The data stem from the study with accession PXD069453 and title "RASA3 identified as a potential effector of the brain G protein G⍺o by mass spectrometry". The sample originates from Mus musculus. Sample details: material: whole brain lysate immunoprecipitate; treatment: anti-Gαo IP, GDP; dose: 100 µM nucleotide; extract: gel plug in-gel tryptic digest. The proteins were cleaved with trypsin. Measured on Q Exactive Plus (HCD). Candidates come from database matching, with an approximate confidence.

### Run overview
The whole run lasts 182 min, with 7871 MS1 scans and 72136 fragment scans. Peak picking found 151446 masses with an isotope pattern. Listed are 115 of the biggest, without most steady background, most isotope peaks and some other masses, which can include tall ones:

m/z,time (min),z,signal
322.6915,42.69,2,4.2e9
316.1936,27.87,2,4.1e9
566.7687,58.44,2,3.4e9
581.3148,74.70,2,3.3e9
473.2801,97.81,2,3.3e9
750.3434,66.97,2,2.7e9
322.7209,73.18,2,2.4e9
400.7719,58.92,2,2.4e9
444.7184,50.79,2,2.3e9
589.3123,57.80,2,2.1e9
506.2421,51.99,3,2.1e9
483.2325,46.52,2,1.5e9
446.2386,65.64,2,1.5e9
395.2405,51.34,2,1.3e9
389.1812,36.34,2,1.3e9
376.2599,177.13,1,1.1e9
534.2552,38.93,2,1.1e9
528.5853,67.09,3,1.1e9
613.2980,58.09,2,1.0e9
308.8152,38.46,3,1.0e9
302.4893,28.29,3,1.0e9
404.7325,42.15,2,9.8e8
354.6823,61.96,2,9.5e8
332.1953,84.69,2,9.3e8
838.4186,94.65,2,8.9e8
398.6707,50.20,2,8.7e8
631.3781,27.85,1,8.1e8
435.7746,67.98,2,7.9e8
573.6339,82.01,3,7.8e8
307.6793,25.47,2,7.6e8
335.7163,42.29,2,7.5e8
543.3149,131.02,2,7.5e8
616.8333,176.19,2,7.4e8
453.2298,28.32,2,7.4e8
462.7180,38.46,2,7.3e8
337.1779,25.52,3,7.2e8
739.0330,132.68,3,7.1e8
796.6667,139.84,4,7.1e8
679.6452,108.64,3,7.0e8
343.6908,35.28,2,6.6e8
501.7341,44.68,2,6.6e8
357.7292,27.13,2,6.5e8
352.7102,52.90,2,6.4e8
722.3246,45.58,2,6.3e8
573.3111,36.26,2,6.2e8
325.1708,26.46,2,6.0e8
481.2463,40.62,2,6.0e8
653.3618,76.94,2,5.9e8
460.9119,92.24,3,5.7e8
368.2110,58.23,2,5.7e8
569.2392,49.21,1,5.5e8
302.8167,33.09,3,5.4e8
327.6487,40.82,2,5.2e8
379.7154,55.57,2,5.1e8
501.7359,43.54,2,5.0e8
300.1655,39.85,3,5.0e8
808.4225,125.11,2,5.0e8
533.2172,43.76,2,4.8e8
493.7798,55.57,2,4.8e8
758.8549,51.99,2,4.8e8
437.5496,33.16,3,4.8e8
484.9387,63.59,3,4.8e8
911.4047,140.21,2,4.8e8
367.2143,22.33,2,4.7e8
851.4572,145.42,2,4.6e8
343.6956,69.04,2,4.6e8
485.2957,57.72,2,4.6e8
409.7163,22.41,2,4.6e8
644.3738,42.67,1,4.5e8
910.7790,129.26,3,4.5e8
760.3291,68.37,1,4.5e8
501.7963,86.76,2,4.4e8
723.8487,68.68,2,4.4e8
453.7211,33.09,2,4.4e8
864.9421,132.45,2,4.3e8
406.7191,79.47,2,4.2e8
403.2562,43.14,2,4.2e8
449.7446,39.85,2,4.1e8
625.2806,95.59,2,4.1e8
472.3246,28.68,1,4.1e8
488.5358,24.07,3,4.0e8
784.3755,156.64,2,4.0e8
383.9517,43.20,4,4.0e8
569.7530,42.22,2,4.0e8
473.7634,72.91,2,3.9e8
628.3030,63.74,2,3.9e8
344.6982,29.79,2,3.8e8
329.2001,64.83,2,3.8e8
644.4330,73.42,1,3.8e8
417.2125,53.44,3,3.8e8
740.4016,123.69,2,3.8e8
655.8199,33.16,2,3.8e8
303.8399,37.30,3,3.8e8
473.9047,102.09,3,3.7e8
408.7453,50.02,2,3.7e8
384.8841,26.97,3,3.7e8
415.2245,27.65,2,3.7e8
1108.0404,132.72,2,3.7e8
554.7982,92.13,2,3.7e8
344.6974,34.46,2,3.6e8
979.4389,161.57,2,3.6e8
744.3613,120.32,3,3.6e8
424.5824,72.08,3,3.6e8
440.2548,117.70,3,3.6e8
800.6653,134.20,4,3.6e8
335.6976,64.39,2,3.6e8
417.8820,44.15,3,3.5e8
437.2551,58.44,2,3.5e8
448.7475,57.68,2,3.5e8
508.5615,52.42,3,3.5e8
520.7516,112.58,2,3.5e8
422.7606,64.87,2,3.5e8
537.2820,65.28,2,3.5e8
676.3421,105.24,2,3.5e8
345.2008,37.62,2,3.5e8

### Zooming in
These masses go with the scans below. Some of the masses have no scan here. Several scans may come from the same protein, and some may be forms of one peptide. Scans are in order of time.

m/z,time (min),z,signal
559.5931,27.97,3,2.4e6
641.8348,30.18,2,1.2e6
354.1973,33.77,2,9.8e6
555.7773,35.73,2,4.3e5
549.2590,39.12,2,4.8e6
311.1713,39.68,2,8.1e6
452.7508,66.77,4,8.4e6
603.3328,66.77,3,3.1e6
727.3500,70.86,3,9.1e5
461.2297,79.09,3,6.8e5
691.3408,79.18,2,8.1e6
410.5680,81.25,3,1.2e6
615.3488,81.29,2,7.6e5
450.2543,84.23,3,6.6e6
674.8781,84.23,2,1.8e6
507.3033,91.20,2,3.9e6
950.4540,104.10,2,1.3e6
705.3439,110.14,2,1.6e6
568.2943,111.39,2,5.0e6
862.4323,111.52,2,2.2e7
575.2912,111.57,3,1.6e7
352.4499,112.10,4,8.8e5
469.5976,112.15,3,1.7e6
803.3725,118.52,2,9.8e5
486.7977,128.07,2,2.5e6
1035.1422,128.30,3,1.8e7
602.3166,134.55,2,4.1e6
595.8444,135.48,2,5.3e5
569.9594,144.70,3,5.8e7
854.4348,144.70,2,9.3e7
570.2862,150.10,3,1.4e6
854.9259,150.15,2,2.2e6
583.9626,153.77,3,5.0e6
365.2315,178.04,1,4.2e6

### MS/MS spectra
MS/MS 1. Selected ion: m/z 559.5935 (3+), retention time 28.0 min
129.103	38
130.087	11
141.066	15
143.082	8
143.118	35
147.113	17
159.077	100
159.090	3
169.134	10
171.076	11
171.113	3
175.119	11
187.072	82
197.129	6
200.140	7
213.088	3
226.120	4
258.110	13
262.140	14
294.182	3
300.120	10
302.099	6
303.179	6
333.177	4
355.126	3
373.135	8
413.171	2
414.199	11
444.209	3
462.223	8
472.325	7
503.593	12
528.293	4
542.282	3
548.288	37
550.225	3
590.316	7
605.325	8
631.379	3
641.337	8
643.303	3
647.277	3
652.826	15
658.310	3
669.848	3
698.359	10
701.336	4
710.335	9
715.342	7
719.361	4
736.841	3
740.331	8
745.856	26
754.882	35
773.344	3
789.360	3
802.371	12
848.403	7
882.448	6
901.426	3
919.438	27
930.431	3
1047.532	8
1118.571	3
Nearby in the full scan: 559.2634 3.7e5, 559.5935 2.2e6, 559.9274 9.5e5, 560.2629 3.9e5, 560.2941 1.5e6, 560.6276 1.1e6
Interpreted peaks:
ion	m/z
y1	147.113
y2	262.140
y3	333.177
y4	462.223
y5	590.316
y6	719.361
y7	848.403
y8	919.438
y9	1047.532
y10	1118.571
y12^2	652.826
y13^2	710.335
y14^2	745.856
b2	187.072
b3	258.110
b4	373.135
y1-H2O	129.103
y1-NH3	130.087
y4-H2O	444.209
y8-H2O	901.426
y14-H2O^2	736.841
b4-H2O	355.126
b8-H2O	740.331
a2	159.077
internal-AA	143.082
internal-AK	200.140
internal-DGE	302.099
Sequence: DAADGEAKAEEKEADK
Probability: 0.99

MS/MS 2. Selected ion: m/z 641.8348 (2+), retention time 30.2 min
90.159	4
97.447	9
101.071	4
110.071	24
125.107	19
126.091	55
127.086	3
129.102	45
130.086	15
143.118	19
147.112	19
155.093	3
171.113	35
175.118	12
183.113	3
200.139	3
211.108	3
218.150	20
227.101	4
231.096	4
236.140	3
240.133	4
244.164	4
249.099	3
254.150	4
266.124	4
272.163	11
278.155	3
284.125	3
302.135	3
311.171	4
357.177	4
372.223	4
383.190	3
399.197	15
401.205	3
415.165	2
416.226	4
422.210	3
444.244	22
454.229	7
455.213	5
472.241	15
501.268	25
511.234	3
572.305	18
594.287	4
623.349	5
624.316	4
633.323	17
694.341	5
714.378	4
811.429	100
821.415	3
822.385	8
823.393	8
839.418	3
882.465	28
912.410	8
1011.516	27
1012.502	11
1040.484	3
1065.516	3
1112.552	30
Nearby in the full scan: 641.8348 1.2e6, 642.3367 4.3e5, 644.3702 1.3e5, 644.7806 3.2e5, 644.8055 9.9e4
Interpreted peaks:
ion	m/z
y1	147.112
y2	218.150
y4	444.244
y5	501.268
y6	572.305
y8	714.378
y9	811.429
y10	882.465
y11	1011.516
y12	1112.552
b1	171.113
b2	272.163
b3	401.205
b4	472.241
b9	839.418
b11	1065.516
y1-H2O	129.102
y1-NH3	130.086
y2-H2O	200.139
b2-H2O	254.150
b3-H2O	383.190
b4-H2O	454.229
b4-NH3	455.213
b7-NH3	694.341
b9-H2O	821.415
b9-NH3	822.385
a1	143.118
a2	244.164
precursor-NH3^2	633.323
internal-PE	227.101
internal-TE	231.096
internal-APA	240.133
internal-GPE	284.125
internal-TEA	302.135
internal-APAA	311.171
b9-NH3 isotope	823.393
Sequence: [+42.0106]-KTEAPAAAGPEAK
Probability: 0.90

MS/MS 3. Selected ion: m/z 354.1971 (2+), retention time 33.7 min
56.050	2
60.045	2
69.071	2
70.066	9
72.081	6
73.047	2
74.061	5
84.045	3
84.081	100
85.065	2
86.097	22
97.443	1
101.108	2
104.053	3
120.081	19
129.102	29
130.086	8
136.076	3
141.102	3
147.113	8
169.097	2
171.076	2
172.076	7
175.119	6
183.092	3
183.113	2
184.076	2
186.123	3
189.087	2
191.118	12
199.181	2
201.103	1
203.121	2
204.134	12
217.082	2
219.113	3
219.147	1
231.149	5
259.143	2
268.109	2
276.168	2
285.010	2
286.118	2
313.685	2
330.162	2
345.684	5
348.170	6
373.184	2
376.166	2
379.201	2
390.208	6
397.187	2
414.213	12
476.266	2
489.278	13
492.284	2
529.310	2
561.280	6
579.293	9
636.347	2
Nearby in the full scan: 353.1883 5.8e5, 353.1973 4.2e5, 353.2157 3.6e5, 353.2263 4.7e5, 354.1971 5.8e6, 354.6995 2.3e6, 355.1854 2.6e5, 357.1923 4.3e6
Interpreted peaks: none
Sequence: not identified

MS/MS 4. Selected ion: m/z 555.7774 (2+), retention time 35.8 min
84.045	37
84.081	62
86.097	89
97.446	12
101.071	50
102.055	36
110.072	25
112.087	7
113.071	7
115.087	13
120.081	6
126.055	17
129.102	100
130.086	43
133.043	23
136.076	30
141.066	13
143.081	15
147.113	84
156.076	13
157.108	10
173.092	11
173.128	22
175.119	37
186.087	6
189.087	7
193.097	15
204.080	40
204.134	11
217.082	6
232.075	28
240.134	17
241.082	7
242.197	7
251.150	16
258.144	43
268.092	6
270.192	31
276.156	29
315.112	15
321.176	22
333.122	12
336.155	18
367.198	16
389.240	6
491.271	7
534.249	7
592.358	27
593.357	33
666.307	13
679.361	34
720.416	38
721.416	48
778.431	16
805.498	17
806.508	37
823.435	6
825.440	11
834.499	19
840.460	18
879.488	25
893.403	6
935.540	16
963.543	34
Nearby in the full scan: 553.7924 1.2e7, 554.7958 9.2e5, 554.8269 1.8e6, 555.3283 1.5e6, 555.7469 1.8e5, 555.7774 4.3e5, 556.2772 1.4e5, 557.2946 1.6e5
Interpreted peaks:
ion	m/z
y1	147.113
y3	321.176
y7	679.361
y8	778.431
b2	232.075
b3	333.122
y1-H2O	129.102
y1-NH3	130.086
b3-H2O	315.112
a1	133.043
a2	204.080
internal-SAV-H2O	240.134
internal-SAV	258.144
imm K-NH3	84.081
Sequence: C[+57.0215]ATVTSAVSSK
Probability: 0.99

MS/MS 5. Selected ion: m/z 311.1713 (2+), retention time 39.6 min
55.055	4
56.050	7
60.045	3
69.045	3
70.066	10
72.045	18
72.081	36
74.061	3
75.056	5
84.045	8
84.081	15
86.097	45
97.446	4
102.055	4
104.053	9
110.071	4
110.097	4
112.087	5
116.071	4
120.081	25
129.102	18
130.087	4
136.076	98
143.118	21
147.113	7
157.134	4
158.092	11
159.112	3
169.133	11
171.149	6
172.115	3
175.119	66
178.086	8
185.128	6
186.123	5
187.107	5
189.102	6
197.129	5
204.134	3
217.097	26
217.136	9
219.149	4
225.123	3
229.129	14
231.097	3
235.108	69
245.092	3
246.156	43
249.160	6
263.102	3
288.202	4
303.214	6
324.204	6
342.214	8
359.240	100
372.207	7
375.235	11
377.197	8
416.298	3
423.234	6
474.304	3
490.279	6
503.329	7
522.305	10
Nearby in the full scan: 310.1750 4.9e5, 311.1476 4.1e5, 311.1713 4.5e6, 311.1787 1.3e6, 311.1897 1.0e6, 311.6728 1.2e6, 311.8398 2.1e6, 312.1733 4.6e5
Interpreted peaks: none
Sequence: no peptide assigned

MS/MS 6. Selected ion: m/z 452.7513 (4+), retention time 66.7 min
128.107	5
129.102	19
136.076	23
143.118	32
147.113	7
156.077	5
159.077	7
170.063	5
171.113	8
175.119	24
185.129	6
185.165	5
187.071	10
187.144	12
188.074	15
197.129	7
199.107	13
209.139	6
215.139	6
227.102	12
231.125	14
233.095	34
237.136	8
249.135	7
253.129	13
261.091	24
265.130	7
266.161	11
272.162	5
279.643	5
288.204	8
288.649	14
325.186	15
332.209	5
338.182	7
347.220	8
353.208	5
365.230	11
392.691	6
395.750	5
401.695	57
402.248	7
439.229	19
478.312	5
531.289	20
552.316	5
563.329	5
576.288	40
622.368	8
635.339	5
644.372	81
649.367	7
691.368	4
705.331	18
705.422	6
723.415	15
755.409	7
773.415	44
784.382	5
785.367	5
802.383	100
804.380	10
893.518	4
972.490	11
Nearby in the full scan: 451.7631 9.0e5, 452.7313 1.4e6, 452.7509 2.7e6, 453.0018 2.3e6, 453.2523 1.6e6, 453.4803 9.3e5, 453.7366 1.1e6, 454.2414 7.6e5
Interpreted peaks:
ion	m/z
y1	175.119
y2	338.182
y3	439.229
y4	576.288
y4^2	288.649
y5	705.331
y6	802.383
y6^2	401.695
y8	972.490
b2	266.161
b3	365.230
b4	478.312
b6	622.368
b7	723.415
b9	893.518
y4-H2O^2	279.643
y6-H2O^2	392.691
b2-NH3	249.135
b3-H2O	347.220
b7-H2O^2	353.208
internal-LG-CO	143.118
internal-GT	159.077
internal-LG	171.113
internal-TL-CO	187.144
internal-TL-H2O	197.129
internal-PE-CO	199.107
internal-HV-CO	209.139
internal-TL	215.139
internal-PE	227.102
internal-HV	237.136
internal-GTL	272.162
imm Y	136.076
Sequence: KHVLSGTLGIPEHTYR
Probability: 0.99

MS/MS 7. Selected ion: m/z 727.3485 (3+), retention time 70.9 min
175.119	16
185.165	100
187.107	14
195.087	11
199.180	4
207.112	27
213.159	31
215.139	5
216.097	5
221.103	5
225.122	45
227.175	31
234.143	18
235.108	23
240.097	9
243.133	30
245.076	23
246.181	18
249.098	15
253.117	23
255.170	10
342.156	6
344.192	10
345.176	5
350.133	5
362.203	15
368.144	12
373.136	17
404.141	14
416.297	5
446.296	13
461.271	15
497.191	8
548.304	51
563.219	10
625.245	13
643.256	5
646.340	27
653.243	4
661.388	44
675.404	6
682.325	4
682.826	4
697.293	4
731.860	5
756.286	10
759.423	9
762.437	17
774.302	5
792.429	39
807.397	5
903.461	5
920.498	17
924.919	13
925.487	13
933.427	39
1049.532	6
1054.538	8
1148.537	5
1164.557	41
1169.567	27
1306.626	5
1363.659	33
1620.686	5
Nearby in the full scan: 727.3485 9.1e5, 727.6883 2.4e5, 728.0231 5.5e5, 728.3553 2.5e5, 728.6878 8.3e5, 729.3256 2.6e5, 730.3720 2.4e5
Interpreted peaks:
ion	m/z
y1	175.119
y4^2	253.117
y12	1306.626
y13^2	682.325
y17^2	924.919
b13	1363.659
y13^2 isotope	682.826
Sequence: AFLC[+57.0215]VPEGTSSTLNPTQSDR
Probability: 0.90

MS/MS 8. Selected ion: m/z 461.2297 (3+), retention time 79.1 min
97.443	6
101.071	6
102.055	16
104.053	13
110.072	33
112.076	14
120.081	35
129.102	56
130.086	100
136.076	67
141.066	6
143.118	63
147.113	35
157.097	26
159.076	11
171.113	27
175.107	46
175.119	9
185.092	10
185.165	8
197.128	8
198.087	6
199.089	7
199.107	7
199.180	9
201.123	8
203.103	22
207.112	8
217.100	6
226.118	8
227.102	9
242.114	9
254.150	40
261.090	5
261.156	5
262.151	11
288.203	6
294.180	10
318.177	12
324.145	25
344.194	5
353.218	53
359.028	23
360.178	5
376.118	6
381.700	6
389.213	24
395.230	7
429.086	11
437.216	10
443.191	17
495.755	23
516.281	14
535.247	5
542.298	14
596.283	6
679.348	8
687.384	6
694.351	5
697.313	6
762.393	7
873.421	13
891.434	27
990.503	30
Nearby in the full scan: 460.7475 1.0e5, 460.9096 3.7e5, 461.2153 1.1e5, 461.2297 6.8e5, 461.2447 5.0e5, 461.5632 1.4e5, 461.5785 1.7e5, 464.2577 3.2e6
Interpreted peaks:
ion	m/z
y1	147.113
y2	261.156
y3	318.177
y4	389.213
b2	254.150
b3	353.218
b4	516.281
b5	679.348
y1-H2O	129.102
y1-NH3	130.086
imm E	102.055
imm Y	136.076
Sequence: [+26.0157]-INVYYNEAAGNK
Probability: 0.90

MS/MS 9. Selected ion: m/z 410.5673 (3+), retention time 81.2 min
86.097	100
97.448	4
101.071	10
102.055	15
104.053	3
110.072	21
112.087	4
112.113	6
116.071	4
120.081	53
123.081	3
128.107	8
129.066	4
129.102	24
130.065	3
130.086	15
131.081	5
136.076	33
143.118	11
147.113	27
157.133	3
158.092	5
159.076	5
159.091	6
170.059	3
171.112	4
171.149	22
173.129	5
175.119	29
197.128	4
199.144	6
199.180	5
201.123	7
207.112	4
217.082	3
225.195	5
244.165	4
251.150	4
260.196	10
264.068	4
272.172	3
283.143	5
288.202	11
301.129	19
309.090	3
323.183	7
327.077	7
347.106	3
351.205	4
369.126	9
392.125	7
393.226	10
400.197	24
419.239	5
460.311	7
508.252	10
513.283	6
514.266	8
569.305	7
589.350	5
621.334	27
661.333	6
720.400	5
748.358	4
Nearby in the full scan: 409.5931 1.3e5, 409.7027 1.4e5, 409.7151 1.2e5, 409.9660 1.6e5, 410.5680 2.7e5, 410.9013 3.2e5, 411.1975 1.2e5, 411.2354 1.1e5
Interpreted peaks:
ion	m/z
y1	147.113
y2	260.196
y4	460.311
y5	589.350
b2	301.129
b3	400.197
b4	513.283
y1-H2O	129.102
y1-NH3	130.086
imm L/I	86.097
imm Q	101.071
imm E	102.055
imm H	110.072
imm Y	136.076
Sequence: YHVLQESLIK
Probability: 0.99

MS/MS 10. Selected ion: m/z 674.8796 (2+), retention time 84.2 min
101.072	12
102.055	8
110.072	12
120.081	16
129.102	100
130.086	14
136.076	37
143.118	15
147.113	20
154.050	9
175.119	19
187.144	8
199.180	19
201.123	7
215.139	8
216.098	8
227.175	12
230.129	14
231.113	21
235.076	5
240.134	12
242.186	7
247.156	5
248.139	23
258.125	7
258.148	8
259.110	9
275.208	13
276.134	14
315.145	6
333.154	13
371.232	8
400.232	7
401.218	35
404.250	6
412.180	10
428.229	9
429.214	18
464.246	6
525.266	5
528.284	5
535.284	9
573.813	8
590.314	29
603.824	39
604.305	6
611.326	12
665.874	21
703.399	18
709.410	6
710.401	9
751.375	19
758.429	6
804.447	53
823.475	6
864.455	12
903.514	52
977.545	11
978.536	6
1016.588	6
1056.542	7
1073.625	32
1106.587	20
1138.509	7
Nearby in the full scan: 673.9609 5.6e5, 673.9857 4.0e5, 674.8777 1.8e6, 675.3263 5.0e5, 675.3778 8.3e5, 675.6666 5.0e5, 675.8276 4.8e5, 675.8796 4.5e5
Interpreted peaks:
ion	m/z
y1	147.113
y2	275.208
y3	404.250
y5	590.314
y6	703.399
y7	804.447
y8	903.514
y10	1073.625
b2	276.134
b3	333.154
y1-H2O	129.102
y1-NH3	130.086
b2-H2O	258.125
b2-NH3	259.110
b3-H2O	315.145
b4-H2O	428.229
b4-NH3	429.214
b5-NH3	528.284
b10-H2O	1056.542
a1	101.072
a2	248.139
precursor-H2O^2	665.874
internal-TI-CO	187.144
internal-VT	201.123
internal-TI	215.139
internal-GIVT	371.232
imm E	102.055
imm F	120.081
Sequence: QFGIVTIGEEKK
Probability: 0.99

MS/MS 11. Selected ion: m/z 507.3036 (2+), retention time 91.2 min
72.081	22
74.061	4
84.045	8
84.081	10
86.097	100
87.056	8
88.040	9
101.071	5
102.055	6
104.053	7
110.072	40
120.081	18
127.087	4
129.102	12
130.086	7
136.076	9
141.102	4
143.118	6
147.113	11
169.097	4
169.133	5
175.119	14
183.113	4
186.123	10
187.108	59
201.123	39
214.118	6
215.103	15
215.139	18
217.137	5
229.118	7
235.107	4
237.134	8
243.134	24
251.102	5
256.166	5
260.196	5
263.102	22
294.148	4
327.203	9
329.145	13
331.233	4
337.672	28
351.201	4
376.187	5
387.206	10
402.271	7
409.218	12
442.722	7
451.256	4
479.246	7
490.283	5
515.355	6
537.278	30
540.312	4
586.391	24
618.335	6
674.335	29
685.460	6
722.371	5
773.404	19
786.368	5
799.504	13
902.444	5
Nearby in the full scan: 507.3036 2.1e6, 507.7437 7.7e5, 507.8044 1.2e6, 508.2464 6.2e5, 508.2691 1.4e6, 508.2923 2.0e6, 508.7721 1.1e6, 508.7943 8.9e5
Interpreted peaks:
ion	m/z
y1	147.113
y2	260.196
y3	331.233
y4	402.271
y5	515.355
y6	586.391
y7	685.460
y8	799.504
b2	215.103
b3	329.145
y1-H2O	129.102
y1-NH3	130.086
a1	88.040
a2	187.108
internal-AIA	256.166
internal-AIAA	327.203
imm V	72.081
imm K-NH3	84.081
imm L/I	86.097
imm N	87.056
Sequence: DVNVAIAAIK
Probability: 0.99

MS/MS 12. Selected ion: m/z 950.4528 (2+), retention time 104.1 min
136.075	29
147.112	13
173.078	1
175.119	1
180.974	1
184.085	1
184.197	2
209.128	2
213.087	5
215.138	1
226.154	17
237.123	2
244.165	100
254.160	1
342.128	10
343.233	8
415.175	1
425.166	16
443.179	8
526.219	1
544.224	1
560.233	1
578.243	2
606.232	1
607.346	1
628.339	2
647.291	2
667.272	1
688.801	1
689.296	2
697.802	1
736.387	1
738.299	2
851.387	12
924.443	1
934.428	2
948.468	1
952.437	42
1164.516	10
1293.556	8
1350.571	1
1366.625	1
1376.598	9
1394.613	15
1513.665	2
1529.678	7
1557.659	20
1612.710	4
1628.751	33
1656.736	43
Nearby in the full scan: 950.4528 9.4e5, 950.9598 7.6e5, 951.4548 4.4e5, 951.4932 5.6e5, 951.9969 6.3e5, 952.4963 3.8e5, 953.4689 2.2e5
Interpreted peaks: none
Sequence: none found

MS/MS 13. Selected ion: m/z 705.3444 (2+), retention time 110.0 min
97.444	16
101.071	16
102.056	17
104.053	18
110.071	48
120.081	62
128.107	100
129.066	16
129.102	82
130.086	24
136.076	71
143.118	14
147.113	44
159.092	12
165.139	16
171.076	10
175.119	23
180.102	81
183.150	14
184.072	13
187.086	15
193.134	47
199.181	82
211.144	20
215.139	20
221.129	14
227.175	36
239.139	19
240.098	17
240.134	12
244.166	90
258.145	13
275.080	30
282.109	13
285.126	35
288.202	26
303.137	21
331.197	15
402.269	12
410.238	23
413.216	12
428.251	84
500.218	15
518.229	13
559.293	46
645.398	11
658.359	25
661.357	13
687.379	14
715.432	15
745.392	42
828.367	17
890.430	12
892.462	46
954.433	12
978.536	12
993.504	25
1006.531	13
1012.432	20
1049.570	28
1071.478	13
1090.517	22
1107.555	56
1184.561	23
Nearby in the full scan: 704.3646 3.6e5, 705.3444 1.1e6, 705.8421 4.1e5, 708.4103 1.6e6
Interpreted peaks:
ion	m/z
y1	147.113
y2	244.166
y3	331.197
y4	428.251
y5	559.293
y6	658.359
y7	745.392
y8	892.462
y9	993.504
y10	1107.555
b2	303.137
b4	518.229
y1-H2O	129.102
y1-NH3	130.086
y4-H2O	410.238
y10-NH3	1090.517
b2-CH4SO	239.139
b2-H2O	285.126
b4-H2O	500.218
a1	128.107
imm M	104.053
imm F	120.081
Sequence: [+42.0106]-IM[+15.9949]NTFSVMPSPK
Probability: 0.85

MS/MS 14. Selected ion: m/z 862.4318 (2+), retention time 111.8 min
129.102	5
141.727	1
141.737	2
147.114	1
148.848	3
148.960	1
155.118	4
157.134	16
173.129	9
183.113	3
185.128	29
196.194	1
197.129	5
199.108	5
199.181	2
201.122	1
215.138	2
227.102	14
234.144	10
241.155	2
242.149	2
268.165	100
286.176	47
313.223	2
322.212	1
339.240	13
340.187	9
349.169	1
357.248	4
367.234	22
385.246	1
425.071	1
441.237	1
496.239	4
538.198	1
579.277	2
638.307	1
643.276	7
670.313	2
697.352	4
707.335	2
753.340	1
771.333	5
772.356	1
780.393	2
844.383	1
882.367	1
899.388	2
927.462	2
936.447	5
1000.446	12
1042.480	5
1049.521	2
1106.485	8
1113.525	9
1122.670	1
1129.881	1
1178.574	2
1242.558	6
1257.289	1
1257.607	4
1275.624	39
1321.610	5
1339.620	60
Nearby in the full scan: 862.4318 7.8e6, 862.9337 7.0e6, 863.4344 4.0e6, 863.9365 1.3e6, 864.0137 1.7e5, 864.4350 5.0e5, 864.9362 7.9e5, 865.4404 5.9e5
Interpreted peaks:
ion	m/z
y1	147.114
y2	234.144
y3	349.169
y4	496.239
y5	643.276
y6	771.333
y7	899.388
y8	1000.446
y9	1113.525
y10	1242.558
y11	1339.620
y11^2	670.313
b2	185.128
b3	286.176
b4	385.246
y1-H2O	129.102
y5-CH4SO	579.277
y6-CH4SO	707.335
y7-NH3	882.367
y8-CH4SO	936.447
y9-CH4SO	1049.521
y10-CH4SO	1178.574
y11-CH4SO	1275.624
y11-H2O	1321.610
b3-H2O	268.165
b4-H2O	367.234
a2	157.134
a4	357.248
internal-TV-CO	173.129
internal-TV-H2O	183.113
internal-VP	197.129
internal-PE-CO	199.108
internal-TV	201.122
internal-LT	215.138
internal-PE	227.102
internal-PEL	340.187
internal-PELT	441.237
internal-QM[+15.9949]FD	538.198
internal-PELTQQ	697.352
Sequence: ALTVPELTQQM[+15.9949]FDSK
Probability: 0.99

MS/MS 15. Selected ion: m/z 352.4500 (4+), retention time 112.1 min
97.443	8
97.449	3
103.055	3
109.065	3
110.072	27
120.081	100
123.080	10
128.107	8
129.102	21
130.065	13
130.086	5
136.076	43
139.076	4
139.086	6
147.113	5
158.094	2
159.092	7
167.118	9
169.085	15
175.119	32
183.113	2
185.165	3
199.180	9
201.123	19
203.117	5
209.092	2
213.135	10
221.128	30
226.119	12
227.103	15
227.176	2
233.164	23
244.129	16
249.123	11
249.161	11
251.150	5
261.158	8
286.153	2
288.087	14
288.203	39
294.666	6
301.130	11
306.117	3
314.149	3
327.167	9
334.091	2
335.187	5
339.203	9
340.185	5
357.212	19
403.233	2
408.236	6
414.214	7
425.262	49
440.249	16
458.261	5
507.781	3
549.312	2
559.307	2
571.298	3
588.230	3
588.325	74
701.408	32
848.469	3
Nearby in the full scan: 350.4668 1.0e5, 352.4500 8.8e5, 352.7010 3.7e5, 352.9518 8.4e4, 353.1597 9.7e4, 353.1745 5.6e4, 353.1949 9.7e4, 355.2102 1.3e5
Interpreted peaks:
ion	m/z
y1	175.119
y2	288.203
y3	425.262
y3^2	213.135
y4	588.325
y4^2	294.666
y5	701.408
y6	848.469
b2	244.129
b3	357.212
b4	458.261
b5	559.307
y1-NH3	158.094
y3-NH3	408.236
y4-NH3	571.298
y4-NH3^2	286.153
b2-H2O	226.119
b2-NH3	227.103
b3-H2O	339.203
b3-NH3	340.185
b4-H2O	440.249
internal-TF-CO	221.128
internal-FL-CO	233.164
internal-TF	249.123
internal-HL	251.150
internal-FL	261.158
internal-YH	301.130
internal-LYH	414.214
imm H	110.072
imm F	120.081
imm Y	136.076
Sequence: KDLTTFLYHLR
Probability: 0.99

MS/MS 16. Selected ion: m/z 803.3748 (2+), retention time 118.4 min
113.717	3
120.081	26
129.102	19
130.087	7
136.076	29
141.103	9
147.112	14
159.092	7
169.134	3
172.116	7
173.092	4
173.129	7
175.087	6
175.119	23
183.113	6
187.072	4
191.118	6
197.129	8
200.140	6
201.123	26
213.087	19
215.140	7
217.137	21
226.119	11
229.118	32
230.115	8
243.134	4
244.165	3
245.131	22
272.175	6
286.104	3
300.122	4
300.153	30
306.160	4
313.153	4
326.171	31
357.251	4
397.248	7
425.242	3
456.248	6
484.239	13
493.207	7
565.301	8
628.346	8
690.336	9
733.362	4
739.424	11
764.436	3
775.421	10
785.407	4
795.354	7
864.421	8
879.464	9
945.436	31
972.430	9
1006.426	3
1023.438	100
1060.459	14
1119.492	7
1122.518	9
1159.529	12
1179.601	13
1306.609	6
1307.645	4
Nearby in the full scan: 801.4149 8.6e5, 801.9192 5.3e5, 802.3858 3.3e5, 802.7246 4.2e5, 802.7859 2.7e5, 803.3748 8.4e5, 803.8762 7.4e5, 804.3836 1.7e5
Interpreted peaks:
ion	m/z
y1	147.112
y3	357.251
y6	733.362
y8	945.436
y9	1060.459
y10	1159.529
y11	1306.609
b2	229.118
b3	300.153
y1-H2O	129.102
y1-NH3	130.087
a2	201.123
imm F	120.081
Sequence: DLAFVDPDDC[+57.0215]TPLK
Probability: 0.95

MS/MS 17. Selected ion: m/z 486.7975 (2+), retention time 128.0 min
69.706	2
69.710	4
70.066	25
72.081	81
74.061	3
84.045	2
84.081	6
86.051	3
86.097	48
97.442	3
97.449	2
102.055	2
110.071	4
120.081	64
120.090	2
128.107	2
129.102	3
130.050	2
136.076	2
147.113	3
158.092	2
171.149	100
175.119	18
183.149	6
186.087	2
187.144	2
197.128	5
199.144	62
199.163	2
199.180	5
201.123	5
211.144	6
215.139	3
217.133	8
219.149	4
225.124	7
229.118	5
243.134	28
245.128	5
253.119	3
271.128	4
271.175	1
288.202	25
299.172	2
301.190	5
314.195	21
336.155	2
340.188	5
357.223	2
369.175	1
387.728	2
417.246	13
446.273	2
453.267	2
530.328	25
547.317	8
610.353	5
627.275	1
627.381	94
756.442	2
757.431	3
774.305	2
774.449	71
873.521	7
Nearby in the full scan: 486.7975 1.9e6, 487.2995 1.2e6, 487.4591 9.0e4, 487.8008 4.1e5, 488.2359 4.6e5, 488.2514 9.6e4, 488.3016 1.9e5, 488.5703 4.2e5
Interpreted peaks:
ion	m/z
y1	175.119
y2	288.202
y3	417.246
y4	530.328
y5	627.381
y5^2	314.195
y6	774.449
y6^2	387.728
y7	873.521
b2	199.144
y1-NH3	158.092
y2-NH3	271.175
y5-NH3	610.353
y6-H2O	756.442
a2	171.149
internal-PL-CO	183.149
internal-PL	211.144
internal-LE-CO	215.139
internal-FP-CO	217.133
internal-LE-H2O	225.124
internal-LE	243.134
internal-FP	245.128
internal-PLE	340.188
internal-PLEL	453.267
imm P	70.066
imm V	72.081
imm E-H2O	84.045
imm L/I	86.097
imm E	102.055
imm F	120.081
Sequence: VVFPLELR
Probability: 0.99

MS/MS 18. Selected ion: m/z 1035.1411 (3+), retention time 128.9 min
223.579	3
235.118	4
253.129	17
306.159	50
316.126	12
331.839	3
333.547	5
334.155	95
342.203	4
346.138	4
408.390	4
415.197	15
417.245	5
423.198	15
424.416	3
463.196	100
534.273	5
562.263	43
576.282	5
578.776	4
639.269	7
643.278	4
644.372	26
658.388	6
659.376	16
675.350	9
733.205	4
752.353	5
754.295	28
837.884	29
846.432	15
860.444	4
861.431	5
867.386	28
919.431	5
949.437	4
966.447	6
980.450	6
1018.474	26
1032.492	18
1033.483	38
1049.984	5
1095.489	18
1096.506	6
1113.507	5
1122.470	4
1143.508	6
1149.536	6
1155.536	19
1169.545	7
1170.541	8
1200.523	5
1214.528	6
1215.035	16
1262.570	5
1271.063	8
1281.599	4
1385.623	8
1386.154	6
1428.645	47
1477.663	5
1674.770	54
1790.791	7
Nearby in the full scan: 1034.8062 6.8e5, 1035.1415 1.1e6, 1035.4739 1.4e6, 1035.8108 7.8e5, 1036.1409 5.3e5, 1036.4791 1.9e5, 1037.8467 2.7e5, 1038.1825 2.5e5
Interpreted peaks:
ion	m/z
y3	417.245
y5	658.388
y7	860.444
y9	1032.492
y10	1169.545
y15	1674.770
y15^2	837.884
y18^2	980.450
y20^2	1113.507
y22^2	1214.528
y23^2	1271.063
b2	334.155
b3	463.196
b4	562.263
b5	675.350
b9	1143.508
b10	1200.523
b12	1428.645
y10-H2O^2	576.282
y23-NH3^2	1262.570
a2	306.159
a4	534.273
internal-WE	316.126
internal-EVI	342.203
internal-WEV	415.197
internal-HGID	423.198
internal-PTGSYH	643.278
y10 isotope	1170.541
y22^2 isotope	1215.035
Sequence: FWEVISDEHGIDPTGSYHGDSDLQLER at M+1
Probability: 0.80
Alternatives: FWEVISDEHGIDPTGTYHGDSDLQLDR at M+1 (0.10)

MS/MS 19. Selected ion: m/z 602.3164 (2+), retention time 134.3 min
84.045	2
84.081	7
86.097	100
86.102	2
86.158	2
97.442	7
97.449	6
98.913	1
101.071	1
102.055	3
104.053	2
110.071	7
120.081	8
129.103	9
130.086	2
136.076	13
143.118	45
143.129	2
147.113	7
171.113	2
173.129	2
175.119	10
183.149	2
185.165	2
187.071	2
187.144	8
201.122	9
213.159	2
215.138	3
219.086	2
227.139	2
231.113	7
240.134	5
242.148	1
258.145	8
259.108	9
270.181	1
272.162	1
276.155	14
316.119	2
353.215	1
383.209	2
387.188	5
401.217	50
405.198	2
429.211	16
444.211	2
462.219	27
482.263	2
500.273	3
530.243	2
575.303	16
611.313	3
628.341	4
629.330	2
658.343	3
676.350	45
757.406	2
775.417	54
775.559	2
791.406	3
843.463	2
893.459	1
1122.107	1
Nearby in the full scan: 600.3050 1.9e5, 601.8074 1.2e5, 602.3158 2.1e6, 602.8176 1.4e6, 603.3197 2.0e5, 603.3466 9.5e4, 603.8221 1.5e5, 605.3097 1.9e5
Interpreted peaks:
ion	m/z
y1	147.113
y2	276.155
y3	405.198
y4	462.219
y5	575.303
y6	676.350
y7	775.417
b2	259.108
b4	429.211
b6	629.330
y1-H2O	129.103
y1-NH3	130.086
y2-H2O	258.145
y3-H2O	387.188
y4-H2O	444.211
y6-H2O	658.343
y7-H2O	757.406
b6-H2O	611.313
a1	84.045
a2	231.113
a4	401.217
internal-GI-CO	143.118
internal-GI	171.113
internal-VT-CO	173.129
internal-IV-CO	185.165
internal-GE	187.071
internal-TI-CO	187.144
internal-VT	201.122
internal-IV	213.159
internal-TI	215.138
internal-GIV	270.181
internal-TIG	272.162
imm K-NH3	84.081
imm L/I	86.097
imm Q	101.071
imm E	102.055
imm F	120.081
Sequence: [-17.0265]-QFGIVTIGEEK
Probability: 0.99

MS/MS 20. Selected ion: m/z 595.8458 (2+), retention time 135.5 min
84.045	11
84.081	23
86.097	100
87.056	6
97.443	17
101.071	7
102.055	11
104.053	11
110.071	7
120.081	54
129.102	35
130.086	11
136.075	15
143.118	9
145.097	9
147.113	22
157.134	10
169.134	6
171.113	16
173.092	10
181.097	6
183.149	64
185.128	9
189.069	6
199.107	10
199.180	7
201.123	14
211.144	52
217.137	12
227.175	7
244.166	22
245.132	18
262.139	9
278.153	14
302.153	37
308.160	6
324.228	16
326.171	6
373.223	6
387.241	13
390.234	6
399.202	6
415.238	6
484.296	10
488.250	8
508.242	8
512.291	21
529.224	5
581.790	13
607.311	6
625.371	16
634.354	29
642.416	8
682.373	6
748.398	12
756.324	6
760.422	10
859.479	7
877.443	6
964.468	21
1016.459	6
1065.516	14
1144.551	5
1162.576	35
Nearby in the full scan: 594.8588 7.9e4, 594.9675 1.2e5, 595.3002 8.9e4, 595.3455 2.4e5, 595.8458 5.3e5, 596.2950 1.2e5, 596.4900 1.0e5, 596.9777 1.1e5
Interpreted peaks:
ion	m/z
y6	760.422
y7	859.479
b2	185.128
a2	157.134
imm E-H2O	84.045
imm L/I	86.097
imm E	102.055
imm F	120.081
Sequence: ALFVETLELR
Probability: 0.55
Alternatives: ATFDISLVVPK at M+1 (0.15)

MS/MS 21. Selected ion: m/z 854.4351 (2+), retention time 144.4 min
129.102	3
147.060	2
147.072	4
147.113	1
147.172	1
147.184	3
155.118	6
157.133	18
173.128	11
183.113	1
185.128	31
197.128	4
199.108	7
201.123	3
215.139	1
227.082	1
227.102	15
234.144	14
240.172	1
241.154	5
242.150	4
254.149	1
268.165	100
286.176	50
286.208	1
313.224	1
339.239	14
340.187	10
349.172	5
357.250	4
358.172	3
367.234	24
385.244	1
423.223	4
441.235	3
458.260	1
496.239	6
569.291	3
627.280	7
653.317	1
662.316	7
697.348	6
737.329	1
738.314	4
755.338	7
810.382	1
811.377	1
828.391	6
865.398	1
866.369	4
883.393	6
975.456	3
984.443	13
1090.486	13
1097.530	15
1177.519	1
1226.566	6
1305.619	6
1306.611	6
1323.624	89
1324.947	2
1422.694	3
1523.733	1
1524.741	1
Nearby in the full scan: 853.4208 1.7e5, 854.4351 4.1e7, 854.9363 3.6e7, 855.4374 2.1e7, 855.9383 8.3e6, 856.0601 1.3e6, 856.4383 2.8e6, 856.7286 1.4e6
Relative to scan 14, the neutral mass is about 15.99 Da lighter. Recurring here: that scan's b2, b3, b4, y1, y2, y3 and y4. Moved by the same mass: scan 14's y5 to 627.280, y6 to 755.338, y7 to 883.393, y8 to 984.443, y9 to 1097.530.
Interpreted peaks:
ion	m/z
y1	147.113
y2	234.144
y3	349.172
y4	496.239
y5	627.280
y6	755.338
y7	883.393
y8	984.443
y9	1097.530
y10	1226.566
y11	1323.624
y11^2	662.316
y12	1422.694
y13	1523.733
b2	185.128
b3	286.176
b4	385.244
y1-H2O	129.102
y6-H2O	737.329
y6-NH3	738.314
y7-NH3	866.369
y11-H2O	1305.619
b3-H2O	268.165
b4-H2O	367.234
a2	157.133
a4	357.250
internal-TV-CO	173.128
internal-TV-H2O	183.113
internal-VP	197.128
internal-PE-CO	199.108
internal-TV	201.123
internal-LT	215.139
internal-PE	227.102
internal-PEL	340.187
internal-TQQ	358.172
internal-PELT	441.235
internal-PELTQ	569.291
internal-PELTQQ	697.348
y11-H2O isotope	1306.611
y13 isotope	1524.741
Sequence: ALTVPELTQQMFDSK
Probability: 0.99

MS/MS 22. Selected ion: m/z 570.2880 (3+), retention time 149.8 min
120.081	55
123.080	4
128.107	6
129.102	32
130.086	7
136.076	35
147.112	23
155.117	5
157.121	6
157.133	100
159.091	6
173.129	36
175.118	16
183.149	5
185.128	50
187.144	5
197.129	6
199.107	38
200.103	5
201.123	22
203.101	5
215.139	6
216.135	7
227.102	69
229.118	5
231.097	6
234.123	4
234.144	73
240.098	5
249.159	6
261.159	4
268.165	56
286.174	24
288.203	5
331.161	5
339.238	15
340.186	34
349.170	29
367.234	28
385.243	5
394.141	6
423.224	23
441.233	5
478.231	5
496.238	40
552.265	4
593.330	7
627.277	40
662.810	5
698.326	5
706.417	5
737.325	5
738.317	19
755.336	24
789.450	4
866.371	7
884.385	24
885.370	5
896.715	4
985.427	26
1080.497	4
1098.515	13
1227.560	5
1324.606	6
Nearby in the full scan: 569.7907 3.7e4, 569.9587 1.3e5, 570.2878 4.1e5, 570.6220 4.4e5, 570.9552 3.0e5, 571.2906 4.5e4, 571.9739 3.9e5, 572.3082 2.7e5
Relative to scan 21, the neutral mass is about 0.99 Da heavier. The peaks in common include that scan's b3, b4, y1, y2, y3, y4, y5 and y6. Shifted by that mass: scan 21's y7 to 884.385, y8 to 985.427, y9 to 1098.515, y10 to 1227.560, y11 to 1324.606.
Interpreted peaks:
ion	m/z
y1	147.112
y2	234.144
y3	349.170
y4	496.238
y5	627.277
y6	755.336
y7	884.385
y8	985.427
y9	1098.515
y10	1227.560
y11	1324.606
y11^2	662.810
b2	185.128
b3	286.174
b4	385.243
y1-H2O	129.102
y1-NH3	130.086
y2-H2O	216.135
y3-H2O	331.161
y4-H2O	478.231
y6-H2O	737.325
y6-NH3	738.317
y7-H2O	866.371
y9-H2O	1080.497
b3-H2O	268.165
b4-H2O	367.234
b6-H2O	593.330
b7-H2O	706.417
a2	157.133
internal-TV-CO	173.129
internal-LT-CO	187.144
internal-VP	197.129
internal-PE-CO	199.107
internal-TV	201.123
internal-TQ[+0.9840]-CO	203.101
internal-LT	215.139
internal-PE	227.102
internal-TQ[+0.9840]	231.097
internal-PEL	340.186
internal-MFD	394.141
internal-PELT	441.233
imm F	120.081
Sequence: ALTVPELTQ[+0.9840]QMFDSK
Probability: 0.99

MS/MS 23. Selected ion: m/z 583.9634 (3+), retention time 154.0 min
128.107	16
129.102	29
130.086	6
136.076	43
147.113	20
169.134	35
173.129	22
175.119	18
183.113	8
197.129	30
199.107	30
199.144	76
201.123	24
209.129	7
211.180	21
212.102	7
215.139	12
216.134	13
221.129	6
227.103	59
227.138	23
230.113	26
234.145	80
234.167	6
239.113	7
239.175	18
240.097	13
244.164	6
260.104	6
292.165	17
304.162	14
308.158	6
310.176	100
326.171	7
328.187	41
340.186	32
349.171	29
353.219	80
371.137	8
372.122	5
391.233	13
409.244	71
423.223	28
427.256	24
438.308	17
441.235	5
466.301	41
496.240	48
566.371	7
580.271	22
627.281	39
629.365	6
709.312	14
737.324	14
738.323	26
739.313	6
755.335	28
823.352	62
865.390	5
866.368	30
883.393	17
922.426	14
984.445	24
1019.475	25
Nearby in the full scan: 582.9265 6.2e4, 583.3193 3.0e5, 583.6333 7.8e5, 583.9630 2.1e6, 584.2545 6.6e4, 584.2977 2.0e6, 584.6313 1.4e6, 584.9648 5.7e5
Compared with scan 21, the neutral mass is about 42.01 Da heavier. Shared peaks include that scan's y1, y2, y3, y4, y5, y6, y7 and y8. Moved by the same mass: that scan's b2 to 227.138, b3 to 328.187, b4 to 427.256.
Interpreted peaks:
ion	m/z
y1	147.113
y2	234.145
y3	349.171
y4	496.240
y5	627.281
y6	755.335
y7	883.393
y8	984.445
b2	227.138
b3	328.187
b4	427.256
y1-H2O	129.102
y1-NH3	130.086
y2-H2O	216.134
y6-H2O	737.324
y7-H2O	865.390
y7-NH3	866.368
b2-H2O	209.129
b3-H2O	310.176
b4-H2O	409.244
a2	199.144
internal-VP-CO	169.134
internal-TV-CO	173.129
internal-TV-H2O	183.113
internal-VP	197.129
internal-PE-CO	199.107
internal-TV	201.123
internal-TQ-H2O	212.102
internal-LT	215.139
internal-PE	227.103
internal-TQ	230.113
internal-QM	260.104
internal-VPE-H2O	308.158
internal-VPE	326.171
internal-PEL	340.186
internal-PELT	441.235
Sequence: [+42.0106]-ALTVPELTQQMFDSK
Probability: 0.90

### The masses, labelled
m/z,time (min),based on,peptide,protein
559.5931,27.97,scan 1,DAADGEAKAEEKEADK,Basp1
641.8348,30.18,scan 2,[+42.0106]-KTEAPAAAGPEAK,Basp1
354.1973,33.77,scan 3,not assigned,-
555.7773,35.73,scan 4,C[+57.0215]ATVTSAVSSK,Btbd8
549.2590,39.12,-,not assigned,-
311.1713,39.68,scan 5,not assigned,-
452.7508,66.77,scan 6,KHVLSGTLGIPEHTYR,Thy1
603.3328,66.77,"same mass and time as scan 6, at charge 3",KHVLSGTLGIPEHTYR,Thy1
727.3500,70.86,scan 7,AFLC[+57.0215]VPEGTSSTLNPTQSDR,Btbd8
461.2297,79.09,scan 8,[+26.0157]-INVYYNEAAGNK,Tubb2a
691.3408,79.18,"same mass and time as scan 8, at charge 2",[+26.0157]-INVYYNEAAGNK,Tubb2a
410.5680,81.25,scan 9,YHVLQESLIK,Mtmr9
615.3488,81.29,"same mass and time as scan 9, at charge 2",YHVLQESLIK,Mtmr9
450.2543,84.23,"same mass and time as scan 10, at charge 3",QFGIVTIGEEKK,Gpm6a
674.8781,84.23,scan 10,QFGIVTIGEEKK,Gpm6a
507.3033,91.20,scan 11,DVNVAIAAIK,Tuba8
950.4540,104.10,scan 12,not assigned,-
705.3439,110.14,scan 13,[+42.0106]-IM[+15.9949]NTFSVMPSPK,Tubb2a (or a close relative)
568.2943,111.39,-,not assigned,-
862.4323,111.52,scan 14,ALTVPELTQQM[+15.9949]FDSK,Tubb2a (or a close relative)
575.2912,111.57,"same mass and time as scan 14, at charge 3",ALTVPELTQQM[+15.9949]FDSK,Tubb2a (or a close relative)
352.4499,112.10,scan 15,KDLTTFLYHLR,Slc12a5
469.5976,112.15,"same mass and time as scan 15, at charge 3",KDLTTFLYHLR,Slc12a5
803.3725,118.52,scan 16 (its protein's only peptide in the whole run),DLAFVDPDDC[+57.0215]TPLK,Cnnm2 (or a close relative) (rests on one peptide)
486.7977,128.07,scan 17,VVFPLELR,Usp12 (or a close relative)
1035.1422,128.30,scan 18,FWEVISDEHGIDPTGSYHGDSDLQLER at M+1 (uncertain),"Tubb2a (or a close relative), if the peptide is right"
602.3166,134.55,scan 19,[-17.0265]-QFGIVTIGEEK,Gpm6a
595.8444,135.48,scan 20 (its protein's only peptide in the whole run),ALFVETLELR (uncertain),"Spire2, if the peptide is right (rests on one peptide)"
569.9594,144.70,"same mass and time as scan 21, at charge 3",ALTVPELTQQMFDSK,Tubb2a (or a close relative)
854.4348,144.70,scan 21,ALTVPELTQQMFDSK,Tubb2a (or a close relative)
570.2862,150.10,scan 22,ALTVPELTQ[+0.9840]QMFDSK,Tubb2a (or a close relative)
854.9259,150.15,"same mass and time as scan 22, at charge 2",ALTVPELTQ[+0.9840]QMFDSK,Tubb2a (or a close relative)
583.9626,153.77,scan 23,[+42.0106]-ALTVPELTQQMFDSK,Tubb2a (or a close relative)
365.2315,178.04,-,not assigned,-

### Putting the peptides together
- Scans 1 and 2: 2 peptides of Brain acid soluble protein 1 (Basp1, Q91XV3). These scans cover residues 61-76 and 147-159 of its 226 residues.
- Scans 4 and 7: 2 peptides of BTB/POZ domain-containing protein 8 (Btbd8, D3YUB6). These scans cover residues 1109-1128 and 1151-1161 of its 1751 residues.
- Scans 8, 13, 14, 21, 22 and 23: 3 peptides of Tubulin beta-2A chain (Tubb2a, Q7TMM9). These scans cover residues 47-58, 163-174 and 283-297 of its 445 residues. 2 of the peptides could also come from a close relative. Scan 18 may belong here too.
- Scans 10 and 19: 2 peptides of Neuronal membrane glycoprotein M6-a (Gpm6a, P35802). These scans cover residues 179-190 of its 278 residues.